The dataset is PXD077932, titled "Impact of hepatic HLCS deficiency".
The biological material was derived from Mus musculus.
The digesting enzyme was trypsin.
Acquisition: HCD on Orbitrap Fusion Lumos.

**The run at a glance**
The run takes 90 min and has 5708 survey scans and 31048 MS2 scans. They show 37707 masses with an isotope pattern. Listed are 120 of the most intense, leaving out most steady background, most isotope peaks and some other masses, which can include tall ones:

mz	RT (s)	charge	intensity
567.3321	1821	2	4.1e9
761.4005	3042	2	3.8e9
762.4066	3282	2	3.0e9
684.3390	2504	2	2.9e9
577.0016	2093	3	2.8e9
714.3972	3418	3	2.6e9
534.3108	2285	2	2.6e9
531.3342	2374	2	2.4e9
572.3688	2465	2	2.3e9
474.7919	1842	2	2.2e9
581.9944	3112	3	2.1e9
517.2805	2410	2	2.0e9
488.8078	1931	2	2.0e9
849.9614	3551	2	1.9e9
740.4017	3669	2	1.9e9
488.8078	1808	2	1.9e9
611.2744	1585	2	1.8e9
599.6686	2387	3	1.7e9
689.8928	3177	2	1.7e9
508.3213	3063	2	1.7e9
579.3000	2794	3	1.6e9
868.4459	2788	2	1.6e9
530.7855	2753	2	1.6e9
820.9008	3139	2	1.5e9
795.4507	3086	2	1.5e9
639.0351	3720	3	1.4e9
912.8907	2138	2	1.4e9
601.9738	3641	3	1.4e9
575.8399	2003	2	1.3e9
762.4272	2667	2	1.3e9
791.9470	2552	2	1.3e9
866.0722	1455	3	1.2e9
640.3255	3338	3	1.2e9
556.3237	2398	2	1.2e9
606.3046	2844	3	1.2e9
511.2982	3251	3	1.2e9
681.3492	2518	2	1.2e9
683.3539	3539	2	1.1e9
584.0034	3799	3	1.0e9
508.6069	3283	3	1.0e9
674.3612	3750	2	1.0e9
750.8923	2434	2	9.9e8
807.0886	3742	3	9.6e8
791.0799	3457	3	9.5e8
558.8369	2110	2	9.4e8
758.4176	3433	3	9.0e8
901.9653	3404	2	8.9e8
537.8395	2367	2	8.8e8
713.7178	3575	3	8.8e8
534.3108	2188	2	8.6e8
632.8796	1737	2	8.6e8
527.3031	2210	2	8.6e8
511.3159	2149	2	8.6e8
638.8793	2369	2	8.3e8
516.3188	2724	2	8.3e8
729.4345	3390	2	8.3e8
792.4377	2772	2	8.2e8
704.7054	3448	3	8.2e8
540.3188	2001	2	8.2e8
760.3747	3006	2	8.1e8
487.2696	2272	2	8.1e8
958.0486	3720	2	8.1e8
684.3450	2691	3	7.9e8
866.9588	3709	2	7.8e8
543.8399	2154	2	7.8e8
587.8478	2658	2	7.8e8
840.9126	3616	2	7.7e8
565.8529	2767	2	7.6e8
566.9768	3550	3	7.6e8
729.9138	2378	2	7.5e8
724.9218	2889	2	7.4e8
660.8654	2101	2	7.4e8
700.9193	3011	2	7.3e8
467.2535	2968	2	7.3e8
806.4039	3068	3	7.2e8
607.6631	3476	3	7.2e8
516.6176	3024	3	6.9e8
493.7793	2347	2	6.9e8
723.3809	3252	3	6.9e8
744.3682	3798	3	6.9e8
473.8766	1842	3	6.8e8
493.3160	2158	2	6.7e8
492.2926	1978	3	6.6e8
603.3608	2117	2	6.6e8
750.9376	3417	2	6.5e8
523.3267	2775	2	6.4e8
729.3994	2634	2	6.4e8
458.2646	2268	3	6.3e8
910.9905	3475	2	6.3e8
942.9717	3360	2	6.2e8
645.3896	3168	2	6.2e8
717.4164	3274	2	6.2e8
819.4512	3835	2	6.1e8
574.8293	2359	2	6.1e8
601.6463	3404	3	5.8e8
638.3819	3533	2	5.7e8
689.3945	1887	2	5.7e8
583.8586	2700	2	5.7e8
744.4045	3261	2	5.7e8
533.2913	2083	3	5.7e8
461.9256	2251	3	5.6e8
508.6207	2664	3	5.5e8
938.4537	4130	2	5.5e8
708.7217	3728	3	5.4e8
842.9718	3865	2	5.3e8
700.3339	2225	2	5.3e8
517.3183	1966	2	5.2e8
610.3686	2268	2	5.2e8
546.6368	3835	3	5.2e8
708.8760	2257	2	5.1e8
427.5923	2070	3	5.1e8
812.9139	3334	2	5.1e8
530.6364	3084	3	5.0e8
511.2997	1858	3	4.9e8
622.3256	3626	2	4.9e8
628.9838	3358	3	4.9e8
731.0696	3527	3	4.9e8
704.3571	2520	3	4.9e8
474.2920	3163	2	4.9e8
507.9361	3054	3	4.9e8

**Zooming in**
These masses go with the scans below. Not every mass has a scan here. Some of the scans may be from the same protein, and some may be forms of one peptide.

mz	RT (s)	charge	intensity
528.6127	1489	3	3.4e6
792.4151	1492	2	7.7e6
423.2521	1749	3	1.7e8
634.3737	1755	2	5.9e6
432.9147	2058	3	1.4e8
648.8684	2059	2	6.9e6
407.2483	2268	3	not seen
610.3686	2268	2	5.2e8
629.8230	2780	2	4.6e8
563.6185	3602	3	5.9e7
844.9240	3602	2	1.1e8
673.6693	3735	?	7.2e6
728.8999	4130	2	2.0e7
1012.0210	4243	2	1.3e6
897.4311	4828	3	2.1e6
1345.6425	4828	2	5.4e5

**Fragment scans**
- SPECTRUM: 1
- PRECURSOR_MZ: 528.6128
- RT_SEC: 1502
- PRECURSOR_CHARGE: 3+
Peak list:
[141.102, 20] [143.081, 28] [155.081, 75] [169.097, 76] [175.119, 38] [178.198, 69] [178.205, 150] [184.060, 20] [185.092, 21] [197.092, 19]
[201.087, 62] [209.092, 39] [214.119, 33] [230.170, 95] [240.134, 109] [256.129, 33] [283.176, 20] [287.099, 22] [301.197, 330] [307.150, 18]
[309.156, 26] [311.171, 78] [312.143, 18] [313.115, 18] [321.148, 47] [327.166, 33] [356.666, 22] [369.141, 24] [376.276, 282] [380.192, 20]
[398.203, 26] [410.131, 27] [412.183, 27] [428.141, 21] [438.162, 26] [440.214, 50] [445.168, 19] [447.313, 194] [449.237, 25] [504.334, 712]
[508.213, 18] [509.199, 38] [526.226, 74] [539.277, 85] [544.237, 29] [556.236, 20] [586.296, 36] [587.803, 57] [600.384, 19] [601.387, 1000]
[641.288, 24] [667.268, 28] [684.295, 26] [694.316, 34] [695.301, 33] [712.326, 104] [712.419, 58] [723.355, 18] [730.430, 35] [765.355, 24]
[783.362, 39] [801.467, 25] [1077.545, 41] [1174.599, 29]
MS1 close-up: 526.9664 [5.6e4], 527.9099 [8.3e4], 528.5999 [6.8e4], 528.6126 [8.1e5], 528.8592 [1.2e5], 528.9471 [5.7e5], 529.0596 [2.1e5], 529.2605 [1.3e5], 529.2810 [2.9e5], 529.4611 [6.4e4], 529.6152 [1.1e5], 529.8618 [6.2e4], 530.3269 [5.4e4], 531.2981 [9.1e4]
ID: VNGDASPAAAEPGAK[TMT6plex] (confidence 0.99)
Source protein: Myristoylated alanine-rich C-kinase substrate (Marcks, P26645)
Fragment annotation: 141.102 -> int PA-CO; 143.081 -> int AA; 155.081 -> int PG; 169.097 -> int PA; 185.092 -> int SP; 197.092 -> b2-NH3; 201.087 -> int AE; 214.119 -> b2; 230.170 -> tag ion; 240.134 -> int PAA; 256.129 -> int ASP; 287.099 -> int NGD; 301.197 -> y4²⁺; 311.171 -> int PAAA; 327.166 -> int ASPA; 369.141 -> b4-NH3; 376.276 -> y1; 440.214 -> int PAAAE; 447.313 -> y2; 504.334 -> y3; 526.226 -> b6-H2O; 544.237 -> b6; 601.387 -> y4; 641.288 -> b7; 694.316 -> b8-H2O; 695.301 -> b8-NH3; 712.326 -> b8; 712.419 -> y5-H2O; 730.430 -> y5; 765.355 -> b9-H2O; 783.362 -> b9; 801.467 -> y6

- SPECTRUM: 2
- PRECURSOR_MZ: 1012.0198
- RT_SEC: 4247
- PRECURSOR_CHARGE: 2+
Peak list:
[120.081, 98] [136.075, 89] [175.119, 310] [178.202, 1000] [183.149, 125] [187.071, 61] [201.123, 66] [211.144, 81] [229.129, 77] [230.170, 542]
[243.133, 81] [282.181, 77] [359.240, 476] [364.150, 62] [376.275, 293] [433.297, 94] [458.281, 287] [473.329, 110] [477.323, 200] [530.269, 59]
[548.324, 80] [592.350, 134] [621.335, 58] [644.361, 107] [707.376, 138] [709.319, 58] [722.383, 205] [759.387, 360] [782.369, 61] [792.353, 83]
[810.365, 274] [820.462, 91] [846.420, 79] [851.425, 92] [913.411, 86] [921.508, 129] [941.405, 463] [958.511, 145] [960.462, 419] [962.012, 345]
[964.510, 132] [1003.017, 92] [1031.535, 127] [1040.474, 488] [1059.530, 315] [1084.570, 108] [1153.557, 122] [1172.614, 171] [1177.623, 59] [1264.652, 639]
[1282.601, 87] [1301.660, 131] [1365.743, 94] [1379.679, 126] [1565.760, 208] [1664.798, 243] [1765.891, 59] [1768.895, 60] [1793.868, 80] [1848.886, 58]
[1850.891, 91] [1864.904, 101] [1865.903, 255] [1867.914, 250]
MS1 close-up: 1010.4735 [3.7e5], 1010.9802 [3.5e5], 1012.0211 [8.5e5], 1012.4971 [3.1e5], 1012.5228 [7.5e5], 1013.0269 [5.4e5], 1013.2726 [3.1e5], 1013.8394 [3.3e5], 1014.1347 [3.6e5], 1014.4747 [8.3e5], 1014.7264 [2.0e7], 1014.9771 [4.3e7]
ID: [TMT6plex]-K[Succinyl]WDSNVIETFDIAR (confidence 0.90)
Source protein: START domain-containing protein 10 (Stard10, Q9JMD3)
Fragment annotation: 120.081 -> immonium F; 175.119 -> y1; 229.129 -> y2-NH3; 230.170 -> tag ion; 243.133 -> int IE; 359.240 -> y3; 364.150 -> int TFD; 458.281 -> b1; 621.335 -> y5; 644.361 -> b2; 722.383 -> y6; 759.387 -> b3; 846.420 -> b4; 851.425 -> y7; 960.462 -> b5; 964.510 -> y8; 1003.017 -> precursor-H2O²⁺; 1031.535 -> a6; 1059.530 -> b6; 1172.614 -> b7; 1177.623 -> y10; 1264.652 -> y11; 1301.660 -> b8; 1379.679 -> y12; 1565.760 -> y13; 1664.798 -> b11

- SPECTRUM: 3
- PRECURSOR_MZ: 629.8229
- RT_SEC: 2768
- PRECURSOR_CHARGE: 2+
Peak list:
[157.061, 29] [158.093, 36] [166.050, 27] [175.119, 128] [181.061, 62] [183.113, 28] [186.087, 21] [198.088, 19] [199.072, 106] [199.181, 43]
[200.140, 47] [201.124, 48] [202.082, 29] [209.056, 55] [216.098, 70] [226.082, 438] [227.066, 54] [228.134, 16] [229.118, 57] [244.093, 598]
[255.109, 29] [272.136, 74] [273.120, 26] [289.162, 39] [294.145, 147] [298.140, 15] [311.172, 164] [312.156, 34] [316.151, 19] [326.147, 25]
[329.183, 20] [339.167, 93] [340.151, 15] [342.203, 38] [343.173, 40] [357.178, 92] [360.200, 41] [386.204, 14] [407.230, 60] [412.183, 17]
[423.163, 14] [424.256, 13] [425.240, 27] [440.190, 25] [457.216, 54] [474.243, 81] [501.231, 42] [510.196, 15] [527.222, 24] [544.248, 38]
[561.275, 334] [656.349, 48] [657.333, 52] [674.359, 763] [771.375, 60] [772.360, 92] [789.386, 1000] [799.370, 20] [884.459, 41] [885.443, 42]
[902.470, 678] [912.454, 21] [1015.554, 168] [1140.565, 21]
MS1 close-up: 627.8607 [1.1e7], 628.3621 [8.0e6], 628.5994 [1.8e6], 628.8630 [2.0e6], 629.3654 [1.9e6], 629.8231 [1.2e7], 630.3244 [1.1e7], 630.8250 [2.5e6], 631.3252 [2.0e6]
ID: no reliable match

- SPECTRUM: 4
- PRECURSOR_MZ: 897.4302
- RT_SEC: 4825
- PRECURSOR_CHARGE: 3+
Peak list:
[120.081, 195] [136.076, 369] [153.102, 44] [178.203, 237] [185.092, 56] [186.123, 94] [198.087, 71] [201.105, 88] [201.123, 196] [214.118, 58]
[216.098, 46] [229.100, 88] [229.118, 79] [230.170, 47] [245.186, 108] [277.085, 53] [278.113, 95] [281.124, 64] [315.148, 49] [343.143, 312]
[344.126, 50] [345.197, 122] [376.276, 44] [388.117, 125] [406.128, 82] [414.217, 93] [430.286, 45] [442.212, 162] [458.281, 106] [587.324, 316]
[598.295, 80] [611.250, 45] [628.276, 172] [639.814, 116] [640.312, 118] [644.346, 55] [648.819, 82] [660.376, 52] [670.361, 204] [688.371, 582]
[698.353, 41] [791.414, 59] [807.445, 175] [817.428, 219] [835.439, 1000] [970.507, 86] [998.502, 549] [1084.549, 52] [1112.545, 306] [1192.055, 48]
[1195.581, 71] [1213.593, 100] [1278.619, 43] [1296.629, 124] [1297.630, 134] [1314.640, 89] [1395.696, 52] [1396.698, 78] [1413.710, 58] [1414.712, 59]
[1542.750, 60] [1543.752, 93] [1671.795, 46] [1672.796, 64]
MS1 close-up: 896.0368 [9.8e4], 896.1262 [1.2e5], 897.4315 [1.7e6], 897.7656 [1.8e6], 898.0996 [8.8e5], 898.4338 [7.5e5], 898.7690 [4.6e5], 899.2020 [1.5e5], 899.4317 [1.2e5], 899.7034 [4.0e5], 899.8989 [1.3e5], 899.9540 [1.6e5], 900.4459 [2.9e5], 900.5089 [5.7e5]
ID: [TMT6plex]-DIETFYNTTVEEM[Oxidation]PMNVADLI (confidence 0.65); alternatively [TMT6plex]-DIETFYNTTVEEMPM[Oxidation]NVADLI (confidence 0.35)
Source protein: Eukaryotic initiation factor 4A-II (Eif4a2, P10630)
Fragment annotation (best match): 120.081 -> immonium F; 136.076 -> immonium Y; 186.123 -> int NV-CO; 198.087 -> int NT-H2O; 201.105 -> int PM-CO; 201.123 -> int TV; 214.118 -> int NV; 216.098 -> int NT; 229.100 -> int PM; 229.118 -> int VE; 230.170 -> tag ion; 245.186 -> y2; 277.085 -> int EM[Oxidation]; 278.113 -> int YN; 343.143 -> int PMN; 345.197 -> b1; 388.117 -> int EEM[Oxidation]-H2O; 406.128 -> int EEM[Oxidation]; 430.286 -> a2; 442.212 -> int PMNV; 458.281 -> b2; 587.324 -> b3; 628.276 -> int PMNVAD; 660.376 -> a4; 670.361 -> b4-H2O; 688.371 -> b4; 807.445 -> a5; 817.428 -> b5-H2O; 835.439 -> b5; 970.507 -> a6; 998.502 -> b6; 1084.549 -> a7; 1112.545 -> b7; 1195.581 -> b8-H2O; 1213.593 -> b8; 1296.629 -> b9-H2O; 1297.630 -> b9-H2O isotope; 1314.640 -> b9; 1395.696 -> b10-H2O; 1396.698 -> b10-H2O isotope; 1413.710 -> b10; 1414.712 -> b10 isotope; 1542.750 -> b11; 1543.752 -> b11 isotope; 1671.795 -> b12; 1672.796 -> b12 isotope

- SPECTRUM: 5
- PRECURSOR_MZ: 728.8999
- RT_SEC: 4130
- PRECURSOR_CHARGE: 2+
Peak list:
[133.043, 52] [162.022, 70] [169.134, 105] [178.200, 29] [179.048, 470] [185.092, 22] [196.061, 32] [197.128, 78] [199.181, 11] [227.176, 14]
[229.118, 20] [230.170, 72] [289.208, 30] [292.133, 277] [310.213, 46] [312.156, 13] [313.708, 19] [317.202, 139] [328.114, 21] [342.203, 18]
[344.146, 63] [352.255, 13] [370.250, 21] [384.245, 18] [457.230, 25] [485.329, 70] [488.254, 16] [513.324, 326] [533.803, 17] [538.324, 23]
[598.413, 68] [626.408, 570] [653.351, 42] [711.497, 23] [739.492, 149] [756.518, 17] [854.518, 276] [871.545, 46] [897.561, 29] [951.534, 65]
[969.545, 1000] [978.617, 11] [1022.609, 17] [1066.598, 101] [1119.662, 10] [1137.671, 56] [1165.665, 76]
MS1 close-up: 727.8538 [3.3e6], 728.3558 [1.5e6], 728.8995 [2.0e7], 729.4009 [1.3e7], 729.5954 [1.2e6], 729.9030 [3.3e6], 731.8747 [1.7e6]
ID: [TMT6plex]-SPVLLDDPVLC[Carbamidomethyl] (confidence 0.99)
Source protein: 3-alpha-hydroxysteroid dehydrogenase type 1 (Akr1c14, Q91WT7)
Fragment annotation: 133.043 -> immonium C(cam); 169.134 -> int PV-CO; 179.048 -> y1; 197.128 -> int PV; 199.181 -> int LL-CO; 227.176 -> int LL; 229.118 -> int LD; 230.170 -> tag ion; 289.208 -> a1; 292.133 -> y2; 310.213 -> int PVL; 312.156 -> int DPV; 317.202 -> b1; 328.114 -> int DDP; 342.203 -> int LLD; 344.146 -> int LDD; 457.230 -> int LLDD; 485.329 -> a3; 488.254 -> y4; 513.324 -> b3; 538.324 -> int PVLLD; 598.413 -> a4; 626.408 -> b4; 653.351 -> int PVLLDD; 711.497 -> a5; 739.492 -> b5; 854.518 -> b6; 951.534 -> b7-H2O; 969.545 -> b7; 1066.598 -> b8; 1137.671 -> a9; 1165.665 -> b9

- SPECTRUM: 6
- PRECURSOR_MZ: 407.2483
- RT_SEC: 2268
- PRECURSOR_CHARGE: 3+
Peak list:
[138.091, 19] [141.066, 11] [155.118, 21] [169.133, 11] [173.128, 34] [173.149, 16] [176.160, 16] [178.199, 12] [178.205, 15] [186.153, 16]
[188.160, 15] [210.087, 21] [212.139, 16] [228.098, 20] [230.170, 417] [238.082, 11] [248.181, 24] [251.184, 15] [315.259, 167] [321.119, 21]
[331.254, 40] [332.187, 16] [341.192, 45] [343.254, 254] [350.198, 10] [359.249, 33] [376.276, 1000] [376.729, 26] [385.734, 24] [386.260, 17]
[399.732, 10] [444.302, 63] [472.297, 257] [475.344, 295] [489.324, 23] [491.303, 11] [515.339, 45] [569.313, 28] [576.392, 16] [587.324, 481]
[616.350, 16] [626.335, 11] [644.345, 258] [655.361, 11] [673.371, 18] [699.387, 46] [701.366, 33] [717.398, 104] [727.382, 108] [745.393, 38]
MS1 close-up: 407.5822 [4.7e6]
ID: [TMT6plex]-IEDGTVK[TMT6plex] (confidence 0.99)
Source protein: 3-alpha-hydroxysteroid dehydrogenase type 1 (Akr1c14, Q91WT7)
Fragment annotation: 230.170 -> tag ion; 315.259 -> a1; 343.254 -> b1; 359.249 -> y1-NH3; 376.276 -> y1; 444.302 -> a2; 472.297 -> b2; 475.344 -> y2; 569.313 -> b3-H2O; 576.392 -> y3; 587.324 -> b3; 616.350 -> a4; 626.335 -> b4-H2O; 644.345 -> b4; 717.398 -> a5; 727.382 -> b5-H2O; 745.393 -> b5

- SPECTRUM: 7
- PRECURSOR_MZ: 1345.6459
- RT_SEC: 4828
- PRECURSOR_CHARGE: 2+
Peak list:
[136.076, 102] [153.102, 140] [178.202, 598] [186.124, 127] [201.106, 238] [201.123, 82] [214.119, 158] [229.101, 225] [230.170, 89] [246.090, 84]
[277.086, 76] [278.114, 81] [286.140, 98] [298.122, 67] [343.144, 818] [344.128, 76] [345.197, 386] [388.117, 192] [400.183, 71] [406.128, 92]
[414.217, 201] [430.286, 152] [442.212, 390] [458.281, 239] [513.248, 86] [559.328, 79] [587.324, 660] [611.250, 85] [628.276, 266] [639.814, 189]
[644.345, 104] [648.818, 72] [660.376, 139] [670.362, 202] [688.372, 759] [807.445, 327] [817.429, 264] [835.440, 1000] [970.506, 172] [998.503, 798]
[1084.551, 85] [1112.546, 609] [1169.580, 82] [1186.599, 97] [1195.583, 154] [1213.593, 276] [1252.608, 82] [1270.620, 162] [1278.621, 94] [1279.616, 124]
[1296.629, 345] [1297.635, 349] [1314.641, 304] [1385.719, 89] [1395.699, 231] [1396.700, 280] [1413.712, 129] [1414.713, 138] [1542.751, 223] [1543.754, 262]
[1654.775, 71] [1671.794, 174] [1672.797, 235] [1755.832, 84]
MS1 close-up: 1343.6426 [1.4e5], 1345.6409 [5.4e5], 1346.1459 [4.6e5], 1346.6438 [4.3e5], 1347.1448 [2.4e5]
ID: [TMT6plex]-DIETFYNTTVEEM[Oxidation]PMNVADLI (confidence 0.70); alternatively [TMT6plex]-DIETFYNTTVEEMPM[Oxidation]NVADLI (confidence 0.30)
Source protein: Eukaryotic initiation factor 4A-II (Eif4a2, P10630)
Fragment annotation (best match): 136.076 -> immonium Y; 186.124 -> int NV-CO; 201.106 -> int PM-CO; 201.123 -> int TV; 214.119 -> int NV; 229.101 -> int PM; 230.170 -> tag ion; 246.090 -> int MN; 277.086 -> int EM[Oxidation]; 278.114 -> int YN; 286.140 -> int VAD; 343.144 -> int PMN; 345.197 -> b1; 388.117 -> int EEM[Oxidation]-H2O; 400.183 -> int NVAD; 406.128 -> int EEM[Oxidation]; 430.286 -> a2; 442.212 -> int PMNV; 458.281 -> b2; 513.248 -> int PMNVA; 559.328 -> a3; 587.324 -> b3; 628.276 -> int PMNVAD; 660.376 -> a4; 670.362 -> b4-H2O; 688.372 -> b4; 807.445 -> a5; 817.429 -> b5-H2O; 835.440 -> b5; 970.506 -> a6; 998.503 -> b6; 1084.551 -> a7; 1112.546 -> b7; 1195.583 -> b8-H2O; 1213.593 -> b8; 1296.629 -> b9-H2O; 1297.635 -> b9-H2O isotope; 1314.641 -> b9; 1385.719 -> a10; 1395.699 -> b10-H2O; 1396.700 -> b10-H2O isotope; 1413.712 -> b10; 1414.713 -> b10 isotope; 1542.751 -> b11; 1543.754 -> b11 isotope; 1654.775 -> b12-NH3; 1671.794 -> b12; 1672.797 -> b12 isotope

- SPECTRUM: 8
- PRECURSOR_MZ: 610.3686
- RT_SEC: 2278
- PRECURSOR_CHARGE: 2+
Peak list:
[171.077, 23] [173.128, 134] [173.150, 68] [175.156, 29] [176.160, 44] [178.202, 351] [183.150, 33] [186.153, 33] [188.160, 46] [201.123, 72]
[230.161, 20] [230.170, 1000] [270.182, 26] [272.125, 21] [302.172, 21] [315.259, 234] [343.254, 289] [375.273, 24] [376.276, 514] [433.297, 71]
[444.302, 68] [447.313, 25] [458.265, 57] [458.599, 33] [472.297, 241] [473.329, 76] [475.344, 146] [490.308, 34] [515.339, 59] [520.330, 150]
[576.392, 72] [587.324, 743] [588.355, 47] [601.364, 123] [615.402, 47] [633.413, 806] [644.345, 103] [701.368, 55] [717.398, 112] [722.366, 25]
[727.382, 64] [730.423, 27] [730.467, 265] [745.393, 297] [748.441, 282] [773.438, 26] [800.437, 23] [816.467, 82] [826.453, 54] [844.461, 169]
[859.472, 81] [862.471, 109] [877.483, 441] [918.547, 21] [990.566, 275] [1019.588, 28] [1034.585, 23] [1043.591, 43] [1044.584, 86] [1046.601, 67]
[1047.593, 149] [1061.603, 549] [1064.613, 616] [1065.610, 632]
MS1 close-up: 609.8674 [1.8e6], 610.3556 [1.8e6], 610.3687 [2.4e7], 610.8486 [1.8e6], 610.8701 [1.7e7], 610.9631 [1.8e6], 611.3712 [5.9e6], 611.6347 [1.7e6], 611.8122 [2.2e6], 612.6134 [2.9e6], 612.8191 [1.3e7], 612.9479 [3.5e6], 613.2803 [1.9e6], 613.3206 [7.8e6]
Same neutral mass as scan 6, at another charge and at about the same time. The peaks in common include scan 6's b1, b2, b3, b4, b5, y1, y2 and y3.
ID: [TMT6plex]-IEDGTVK[TMT6plex] (confidence 0.99)
Source protein: 3-alpha-hydroxysteroid dehydrogenase type 1 (Akr1c14, Q91WT7)
Fragment annotation: 173.128 -> int TV-CO; 201.123 -> int TV; 230.170 -> tag ion; 315.259 -> a1; 343.254 -> b1; 376.276 -> y1; 444.302 -> a2; 472.297 -> b2; 475.344 -> y2; 576.392 -> y3; 587.324 -> b3; 601.364 -> precursor-H2O²⁺; 615.402 -> y4-H2O; 633.413 -> y4; 644.345 -> b4; 717.398 -> a5; 727.382 -> b5-H2O; 730.423 -> y5-H2O; 745.393 -> b5; 748.441 -> y5; 816.467 -> a6; 826.453 -> b6-H2O; 844.461 -> b6; 859.472 -> y6-H2O; 877.483 -> y6

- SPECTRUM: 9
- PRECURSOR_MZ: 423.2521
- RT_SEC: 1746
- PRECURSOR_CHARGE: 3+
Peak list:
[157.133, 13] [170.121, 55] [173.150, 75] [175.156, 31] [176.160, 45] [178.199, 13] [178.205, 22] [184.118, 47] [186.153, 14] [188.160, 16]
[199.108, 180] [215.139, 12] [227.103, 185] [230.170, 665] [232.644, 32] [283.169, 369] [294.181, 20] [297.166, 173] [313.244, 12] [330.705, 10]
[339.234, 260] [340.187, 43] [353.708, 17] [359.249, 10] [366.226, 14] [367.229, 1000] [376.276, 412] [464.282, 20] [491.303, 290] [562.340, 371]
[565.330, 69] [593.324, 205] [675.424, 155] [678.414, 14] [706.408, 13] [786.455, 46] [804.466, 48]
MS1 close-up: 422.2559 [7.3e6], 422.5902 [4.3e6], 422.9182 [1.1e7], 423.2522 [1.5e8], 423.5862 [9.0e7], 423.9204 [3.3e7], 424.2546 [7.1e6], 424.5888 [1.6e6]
ID: [TMT6plex]-HPELADK[TMT6plex] (confidence 0.99)
Source protein: Small ribosomal subunit protein eS10 (Rps10, P63325)
Fragment annotation: 184.118 -> b1²⁺; 199.108 -> int PE-CO; 227.103 -> int PE; 230.170 -> tag ion; 232.644 -> b2²⁺; 297.166 -> b3²⁺; 339.234 -> a1; 340.187 -> int PEL; 353.708 -> b4²⁺; 359.249 -> y1-NH3; 367.229 -> b1; 376.276 -> y1; 464.282 -> b2; 491.303 -> y2; 562.340 -> y3; 565.330 -> a3; 593.324 -> b3; 675.424 -> y4; 678.414 -> a4; 706.408 -> b4; 786.455 -> y5-H2O; 804.466 -> y5

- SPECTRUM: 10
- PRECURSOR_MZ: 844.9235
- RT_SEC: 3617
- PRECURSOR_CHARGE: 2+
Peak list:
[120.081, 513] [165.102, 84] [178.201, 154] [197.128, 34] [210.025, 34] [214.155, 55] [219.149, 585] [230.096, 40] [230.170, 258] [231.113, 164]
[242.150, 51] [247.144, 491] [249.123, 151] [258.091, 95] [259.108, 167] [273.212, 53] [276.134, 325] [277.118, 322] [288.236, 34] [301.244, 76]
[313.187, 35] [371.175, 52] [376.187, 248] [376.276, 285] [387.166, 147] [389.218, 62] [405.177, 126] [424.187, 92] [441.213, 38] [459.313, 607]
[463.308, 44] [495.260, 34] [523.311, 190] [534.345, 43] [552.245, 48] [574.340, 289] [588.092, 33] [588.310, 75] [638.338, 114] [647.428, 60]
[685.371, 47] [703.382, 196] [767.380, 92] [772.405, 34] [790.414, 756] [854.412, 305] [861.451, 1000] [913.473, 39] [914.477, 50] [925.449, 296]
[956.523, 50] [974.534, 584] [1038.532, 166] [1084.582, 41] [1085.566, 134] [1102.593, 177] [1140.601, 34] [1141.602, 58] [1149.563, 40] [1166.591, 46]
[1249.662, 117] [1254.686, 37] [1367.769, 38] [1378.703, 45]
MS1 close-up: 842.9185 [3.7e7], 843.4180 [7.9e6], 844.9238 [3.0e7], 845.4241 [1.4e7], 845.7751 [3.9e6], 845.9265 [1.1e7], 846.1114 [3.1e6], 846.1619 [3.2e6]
ID: VFEFQLASEDM[Oxidation]K[TMT6plex] (confidence 0.99)
Source protein: 3-alpha-hydroxysteroid dehydrogenase type 1 (Akr1c14, Q91WT7)
Fragment annotation: 120.081 -> immonium F; 219.149 -> a2; 230.170 -> tag ion; 247.144 -> b2; 313.187 -> int QLA; 376.187 -> b3; 376.276 -> y1; 387.166 -> int EFQ-H2O; 389.218 -> int FQL; 405.177 -> int EFQ; 424.187 -> int FEF; 459.313 -> y2-CH4SO; 523.311 -> y2; 552.245 -> int FEFQ; 574.340 -> y3-CH4SO; 638.338 -> y3; 703.382 -> y4-CH4SO; 767.380 -> y4; 790.414 -> y5-CH4SO; 854.412 -> y5; 861.451 -> y6-CH4SO; 925.449 -> y6; 974.534 -> y7-CH4SO; 1038.532 -> y7; 1102.593 -> y8-CH4SO; 1149.563 -> y8-NH3; 1166.591 -> y8; 1249.662 -> y9-CH4SO; 1378.703 -> y10-CH4SO

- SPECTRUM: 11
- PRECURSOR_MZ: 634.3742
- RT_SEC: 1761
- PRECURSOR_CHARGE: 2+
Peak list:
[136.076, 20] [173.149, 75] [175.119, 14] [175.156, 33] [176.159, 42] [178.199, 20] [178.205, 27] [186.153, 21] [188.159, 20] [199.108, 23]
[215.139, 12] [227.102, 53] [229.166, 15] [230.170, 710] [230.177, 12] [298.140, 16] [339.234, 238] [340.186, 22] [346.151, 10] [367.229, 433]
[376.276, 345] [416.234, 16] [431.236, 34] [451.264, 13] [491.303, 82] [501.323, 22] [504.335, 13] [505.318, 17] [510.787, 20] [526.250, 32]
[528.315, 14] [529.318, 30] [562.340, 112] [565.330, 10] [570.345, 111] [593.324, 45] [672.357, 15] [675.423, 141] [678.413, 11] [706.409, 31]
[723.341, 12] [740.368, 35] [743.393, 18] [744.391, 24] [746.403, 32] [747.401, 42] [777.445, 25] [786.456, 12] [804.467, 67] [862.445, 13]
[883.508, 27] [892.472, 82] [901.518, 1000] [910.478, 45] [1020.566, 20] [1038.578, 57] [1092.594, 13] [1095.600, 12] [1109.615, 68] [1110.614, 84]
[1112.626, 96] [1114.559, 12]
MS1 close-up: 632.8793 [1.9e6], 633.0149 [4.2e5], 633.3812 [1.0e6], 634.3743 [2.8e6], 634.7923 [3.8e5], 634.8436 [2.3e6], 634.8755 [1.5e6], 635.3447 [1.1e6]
Same neutral mass as scan 9, at another charge and at about the same time. Recurring here: scan 9's b1, b3, b4, y1, y2, y3, y4 and y5.
ID: [TMT6plex]-HPELADK[TMT6plex] (confidence 0.99)
Source protein: Small ribosomal subunit protein eS10 (Rps10, P63325)
Fragment annotation: 199.108 -> int PE-CO; 227.102 -> int PE; 230.170 -> tag ion; 339.234 -> a1; 340.186 -> int PEL; 367.229 -> b1; 376.276 -> y1; 451.264 -> y6²⁺; 491.303 -> y2; 526.250 -> int PELAD; 562.340 -> y3; 565.330 -> a3; 593.324 -> b3; 675.423 -> y4; 678.413 -> a4; 706.409 -> b4; 777.445 -> b5; 786.456 -> y5-H2O; 804.467 -> y5; 883.508 -> y6-H2O; 892.472 -> b6; 901.518 -> y6
Probable second peptide in the scan: [TMT6plex]-EGIPPDQQR (2+), giving 175.119 -> y1; 416.234 -> b2; 431.236 -> y3; 529.318 -> b3; 740.368 -> y6; 910.478 -> y8

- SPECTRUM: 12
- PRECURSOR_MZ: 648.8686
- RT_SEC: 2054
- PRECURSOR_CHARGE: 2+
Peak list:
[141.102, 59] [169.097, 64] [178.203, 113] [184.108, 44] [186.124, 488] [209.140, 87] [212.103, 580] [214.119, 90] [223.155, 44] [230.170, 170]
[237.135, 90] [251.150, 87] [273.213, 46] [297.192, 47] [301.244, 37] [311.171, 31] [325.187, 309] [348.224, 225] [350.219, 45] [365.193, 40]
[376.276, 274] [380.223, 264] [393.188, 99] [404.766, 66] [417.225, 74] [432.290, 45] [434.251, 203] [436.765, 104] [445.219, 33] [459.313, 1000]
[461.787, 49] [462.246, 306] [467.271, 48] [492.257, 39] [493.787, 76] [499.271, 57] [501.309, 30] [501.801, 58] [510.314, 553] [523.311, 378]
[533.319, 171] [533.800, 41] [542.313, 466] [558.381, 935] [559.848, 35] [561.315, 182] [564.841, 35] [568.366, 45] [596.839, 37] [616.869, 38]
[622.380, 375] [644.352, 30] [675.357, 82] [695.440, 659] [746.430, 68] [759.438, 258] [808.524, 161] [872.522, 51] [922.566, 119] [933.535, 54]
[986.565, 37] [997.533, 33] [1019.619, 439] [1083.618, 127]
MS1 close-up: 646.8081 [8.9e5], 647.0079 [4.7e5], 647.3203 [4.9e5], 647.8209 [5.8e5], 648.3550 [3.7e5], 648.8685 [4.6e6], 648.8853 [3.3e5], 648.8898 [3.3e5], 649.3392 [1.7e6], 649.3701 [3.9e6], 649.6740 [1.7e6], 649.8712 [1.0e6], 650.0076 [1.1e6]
ID: NVPNLHVM[Oxidation]K[TMT6plex] (confidence 0.99)
Source protein: Small ribosomal subunit protein eS10 (Rps10, P63325)
Fragment annotation: 186.124 -> a2; 214.119 -> b2; 230.170 -> tag ion; 311.171 -> b3; 325.187 -> int PNL; 348.224 -> y4-CH4SO²⁺; 350.219 -> int LHV; 365.193 -> int NLH; 376.276 -> y1; 380.223 -> y4²⁺; 404.766 -> y5-CH4SO²⁺; 436.765 -> y5²⁺; 459.313 -> y2-CH4SO; 461.787 -> y6-CH4SO²⁺; 462.246 -> int PNLH; 493.787 -> y6²⁺; 510.314 -> y7-CH4SO²⁺; 523.311 -> y2; 533.800 -> y7-NH3²⁺; 542.313 -> y7²⁺; 558.381 -> y3-CH4SO; 561.315 -> int PNLHV; 616.869 -> precursor-CH4SO²⁺; 622.380 -> y3; 675.357 -> b6; 695.440 -> y4-CH4SO; 759.438 -> y4; 808.524 -> y5-CH4SO; 872.522 -> y5; 922.566 -> y6-CH4SO; 986.565 -> y6; 1019.619 -> y7-CH4SO; 1083.618 -> y7

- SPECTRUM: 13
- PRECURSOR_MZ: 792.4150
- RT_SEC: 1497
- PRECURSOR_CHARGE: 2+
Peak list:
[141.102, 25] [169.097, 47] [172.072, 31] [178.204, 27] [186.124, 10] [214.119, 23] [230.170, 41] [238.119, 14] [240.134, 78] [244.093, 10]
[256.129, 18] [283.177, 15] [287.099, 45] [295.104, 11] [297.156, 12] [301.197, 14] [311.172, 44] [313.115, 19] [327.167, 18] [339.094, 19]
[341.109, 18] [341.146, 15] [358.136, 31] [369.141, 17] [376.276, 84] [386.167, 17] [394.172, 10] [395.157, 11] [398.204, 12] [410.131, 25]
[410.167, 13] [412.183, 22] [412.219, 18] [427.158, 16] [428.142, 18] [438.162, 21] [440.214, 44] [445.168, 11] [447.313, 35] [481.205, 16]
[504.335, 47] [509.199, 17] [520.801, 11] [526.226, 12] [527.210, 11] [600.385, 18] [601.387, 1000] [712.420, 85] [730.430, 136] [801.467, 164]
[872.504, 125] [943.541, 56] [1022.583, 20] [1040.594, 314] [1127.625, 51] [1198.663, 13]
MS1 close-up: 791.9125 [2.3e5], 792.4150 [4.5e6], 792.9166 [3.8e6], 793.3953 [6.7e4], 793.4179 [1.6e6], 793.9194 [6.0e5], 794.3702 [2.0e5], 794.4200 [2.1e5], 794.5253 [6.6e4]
Same neutral mass as scan 1, at another charge and at about the same time. Recurring here: that scan's b2, y1, y2, y3, y4, y5 and y6.
ID: VNGDASPAAAEPGAK[TMT6plex] (confidence 0.99)
Source protein: Myristoylated alanine-rich C-kinase substrate (Marcks, P26645)
Fragment annotation: 141.102 -> int PA-CO; 169.097 -> int PA; 172.072 -> int NG; 186.124 -> a2; 214.119 -> b2; 230.170 -> tag ion; 238.119 -> int ASP-H2O; 240.134 -> int PAA; 244.093 -> int GDA; 256.129 -> int ASP; 287.099 -> int NGD; 311.172 -> int PAAA; 327.167 -> int ASPA; 358.136 -> int NGDA; 369.141 -> b4-NH3; 376.276 -> y1; 386.167 -> b4; 440.214 -> int PAAAE; 447.313 -> y2; 504.335 -> y3; 520.801 -> y9²⁺; 526.226 -> b6-H2O; 527.210 -> b6-NH3; 601.387 -> y4; 712.420 -> y5-H2O; 730.430 -> y5; 801.467 -> y6; 872.504 -> y7; 943.541 -> y8; 1022.583 -> y9-H2O; 1040.594 -> y9; 1127.625 -> y10; 1198.663 -> y11

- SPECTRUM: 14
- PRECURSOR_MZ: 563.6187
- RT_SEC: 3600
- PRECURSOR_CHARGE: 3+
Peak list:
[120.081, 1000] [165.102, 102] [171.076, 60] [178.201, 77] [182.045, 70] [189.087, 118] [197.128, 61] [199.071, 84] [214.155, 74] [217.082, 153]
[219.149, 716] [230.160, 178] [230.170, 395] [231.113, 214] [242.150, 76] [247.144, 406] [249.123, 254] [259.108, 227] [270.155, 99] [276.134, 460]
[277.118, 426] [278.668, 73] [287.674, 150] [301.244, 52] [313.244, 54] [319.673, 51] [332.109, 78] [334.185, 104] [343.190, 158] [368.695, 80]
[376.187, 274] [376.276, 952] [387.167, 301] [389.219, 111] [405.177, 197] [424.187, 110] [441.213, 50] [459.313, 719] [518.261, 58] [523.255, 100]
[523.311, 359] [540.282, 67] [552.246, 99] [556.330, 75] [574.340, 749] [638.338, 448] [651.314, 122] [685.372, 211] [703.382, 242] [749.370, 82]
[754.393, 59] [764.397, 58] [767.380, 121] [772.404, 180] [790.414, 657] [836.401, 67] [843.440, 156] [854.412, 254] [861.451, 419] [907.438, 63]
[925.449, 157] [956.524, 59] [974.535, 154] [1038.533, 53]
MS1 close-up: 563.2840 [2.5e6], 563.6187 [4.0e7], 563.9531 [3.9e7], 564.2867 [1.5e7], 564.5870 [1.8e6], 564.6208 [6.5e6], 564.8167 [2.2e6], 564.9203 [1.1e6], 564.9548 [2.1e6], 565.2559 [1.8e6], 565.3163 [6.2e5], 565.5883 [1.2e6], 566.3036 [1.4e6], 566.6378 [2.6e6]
The same neutral mass as scan 10, at another charge and at about the same time. Recurring here: scan 10's b3, y1, y2, y3, y4, y5, y6 and y7.
ID: VFEFQLASEDM[Oxidation]K[TMT6plex] (confidence 0.99)
Source protein: 3-alpha-hydroxysteroid dehydrogenase type 1 (Akr1c14, Q91WT7)
Fragment annotation: 120.081 -> immonium F; 219.149 -> a2; 230.170 -> tag ion; 247.144 -> b2; 287.674 -> y3-CH4SO²⁺; 319.673 -> y3²⁺; 332.109 -> int SED; 376.187 -> b3; 376.276 -> y1; 387.167 -> int EFQ-H2O; 389.219 -> int FQL; 405.177 -> int EFQ; 424.187 -> int FEF; 459.313 -> y2-CH4SO; 518.261 -> int EFQL; 523.255 -> b4; 523.311 -> y2; 552.246 -> int FEFQ; 574.340 -> y3-CH4SO; 638.338 -> y3; 651.314 -> b5; 703.382 -> y4-CH4SO; 749.370 -> y4-H2O; 764.397 -> b6; 767.380 -> y4; 790.414 -> y5-CH4SO; 836.401 -> y5-H2O; 854.412 -> y5; 861.451 -> y6-CH4SO; 907.438 -> y6-H2O; 925.449 -> y6; 974.535 -> y7-CH4SO; 1038.533 -> y7

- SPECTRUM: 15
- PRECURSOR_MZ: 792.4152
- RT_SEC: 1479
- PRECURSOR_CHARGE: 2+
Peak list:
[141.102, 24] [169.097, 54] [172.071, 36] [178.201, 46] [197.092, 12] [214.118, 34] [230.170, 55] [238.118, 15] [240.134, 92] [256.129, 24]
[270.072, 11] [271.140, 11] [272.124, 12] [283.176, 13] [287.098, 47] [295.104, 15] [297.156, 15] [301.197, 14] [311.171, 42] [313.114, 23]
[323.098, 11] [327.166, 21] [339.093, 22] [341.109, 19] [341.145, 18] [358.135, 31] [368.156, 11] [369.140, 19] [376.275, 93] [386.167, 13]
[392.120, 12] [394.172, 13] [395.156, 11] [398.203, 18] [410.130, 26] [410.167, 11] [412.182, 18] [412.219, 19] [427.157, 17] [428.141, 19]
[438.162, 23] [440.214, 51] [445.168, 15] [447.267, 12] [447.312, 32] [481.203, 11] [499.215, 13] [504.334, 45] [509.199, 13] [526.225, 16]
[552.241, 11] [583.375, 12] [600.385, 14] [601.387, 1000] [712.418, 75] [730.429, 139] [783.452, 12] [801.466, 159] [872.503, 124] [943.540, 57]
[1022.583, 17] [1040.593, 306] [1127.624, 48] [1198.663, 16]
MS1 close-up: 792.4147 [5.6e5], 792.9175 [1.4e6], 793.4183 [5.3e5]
The same precursor as scan 13 and at about the same time. The peaks in common include that scan's y4, y5, y6, y7, y8, y9, y10 and y11.
ID: VNGDASPAAAEPGAK[TMT6plex] (confidence 0.99)
Source protein: Myristoylated alanine-rich C-kinase substrate (Marcks, P26645)
Fragment annotation: 141.102 -> int PA-CO; 169.097 -> int PA; 172.071 -> int NG; 197.092 -> b2-NH3; 214.118 -> b2; 230.170 -> tag ion; 238.118 -> int ASP-H2O; 240.134 -> int PAA; 256.129 -> int ASP; 271.140 -> b3; 272.124 -> int AAE; 287.098 -> int NGD; 311.171 -> int PAAA; 327.166 -> int ASPA; 358.135 -> int NGDA; 368.156 -> b4-H2O; 369.140 -> b4-NH3; 376.275 -> y1; 386.167 -> b4; 440.214 -> int PAAAE; 447.312 -> y2; 504.334 -> y3; 526.225 -> b6-H2O; 583.375 -> y4-H2O; 601.387 -> y4; 712.418 -> y5-H2O; 730.429 -> y5; 783.452 -> y6-H2O; 801.466 -> y6; 872.503 -> y7; 943.540 -> y8; 1022.583 -> y9-H2O; 1040.593 -> y9; 1127.624 -> y10; 1198.663 -> y11

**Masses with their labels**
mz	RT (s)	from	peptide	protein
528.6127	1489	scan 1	VNGDASPAAAEPGAK[TMT6plex]	Marcks
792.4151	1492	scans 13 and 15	VNGDASPAAAEPGAK[TMT6plex]	Marcks
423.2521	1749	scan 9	[TMT6plex]-HPELADK[TMT6plex]	Rps10
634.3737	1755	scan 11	[TMT6plex]-HPELADK[TMT6plex]	Rps10
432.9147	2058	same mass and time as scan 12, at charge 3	NVPNLHVM[Oxidation]K[TMT6plex]	Rps10
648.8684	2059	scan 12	NVPNLHVM[Oxidation]K[TMT6plex]	Rps10
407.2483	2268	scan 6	[TMT6plex]-IEDGTVK[TMT6plex]	Akr1c14
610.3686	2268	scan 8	[TMT6plex]-IEDGTVK[TMT6plex]	Akr1c14
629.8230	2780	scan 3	no label	-
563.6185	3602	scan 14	VFEFQLASEDM[Oxidation]K[TMT6plex]	Akr1c14
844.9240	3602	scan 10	VFEFQLASEDM[Oxidation]K[TMT6plex]	Akr1c14
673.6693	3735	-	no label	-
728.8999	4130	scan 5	[TMT6plex]-SPVLLDDPVLC[Carbamidomethyl]	Akr1c14
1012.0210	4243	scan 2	[TMT6plex]-K[Succinyl]WDSNVIETFDIAR	Stard10
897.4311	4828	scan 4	[TMT6plex]-DIETFYNTTVEEM[Oxidation]PMNVADLI (site uncertain)	Eif4a2
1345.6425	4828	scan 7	[TMT6plex]-DIETFYNTTVEEM[Oxidation]PMNVADLI (site uncertain)	Eif4a2

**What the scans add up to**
- Scans 5, 6, 8, 10 and 14: 3 peptides of 3-alpha-hydroxysteroid dehydrogenase type 1 (Akr1c14, Q91WT7). These scans cover residues 69-75, 232-242 and 283-294 of its 323 residues.
- Scans 9, 11 and 12: 2 peptides of Small ribosomal subunit protein eS10 (Rps10, P63325). These scans cover residues 32-47 of its 165 residues.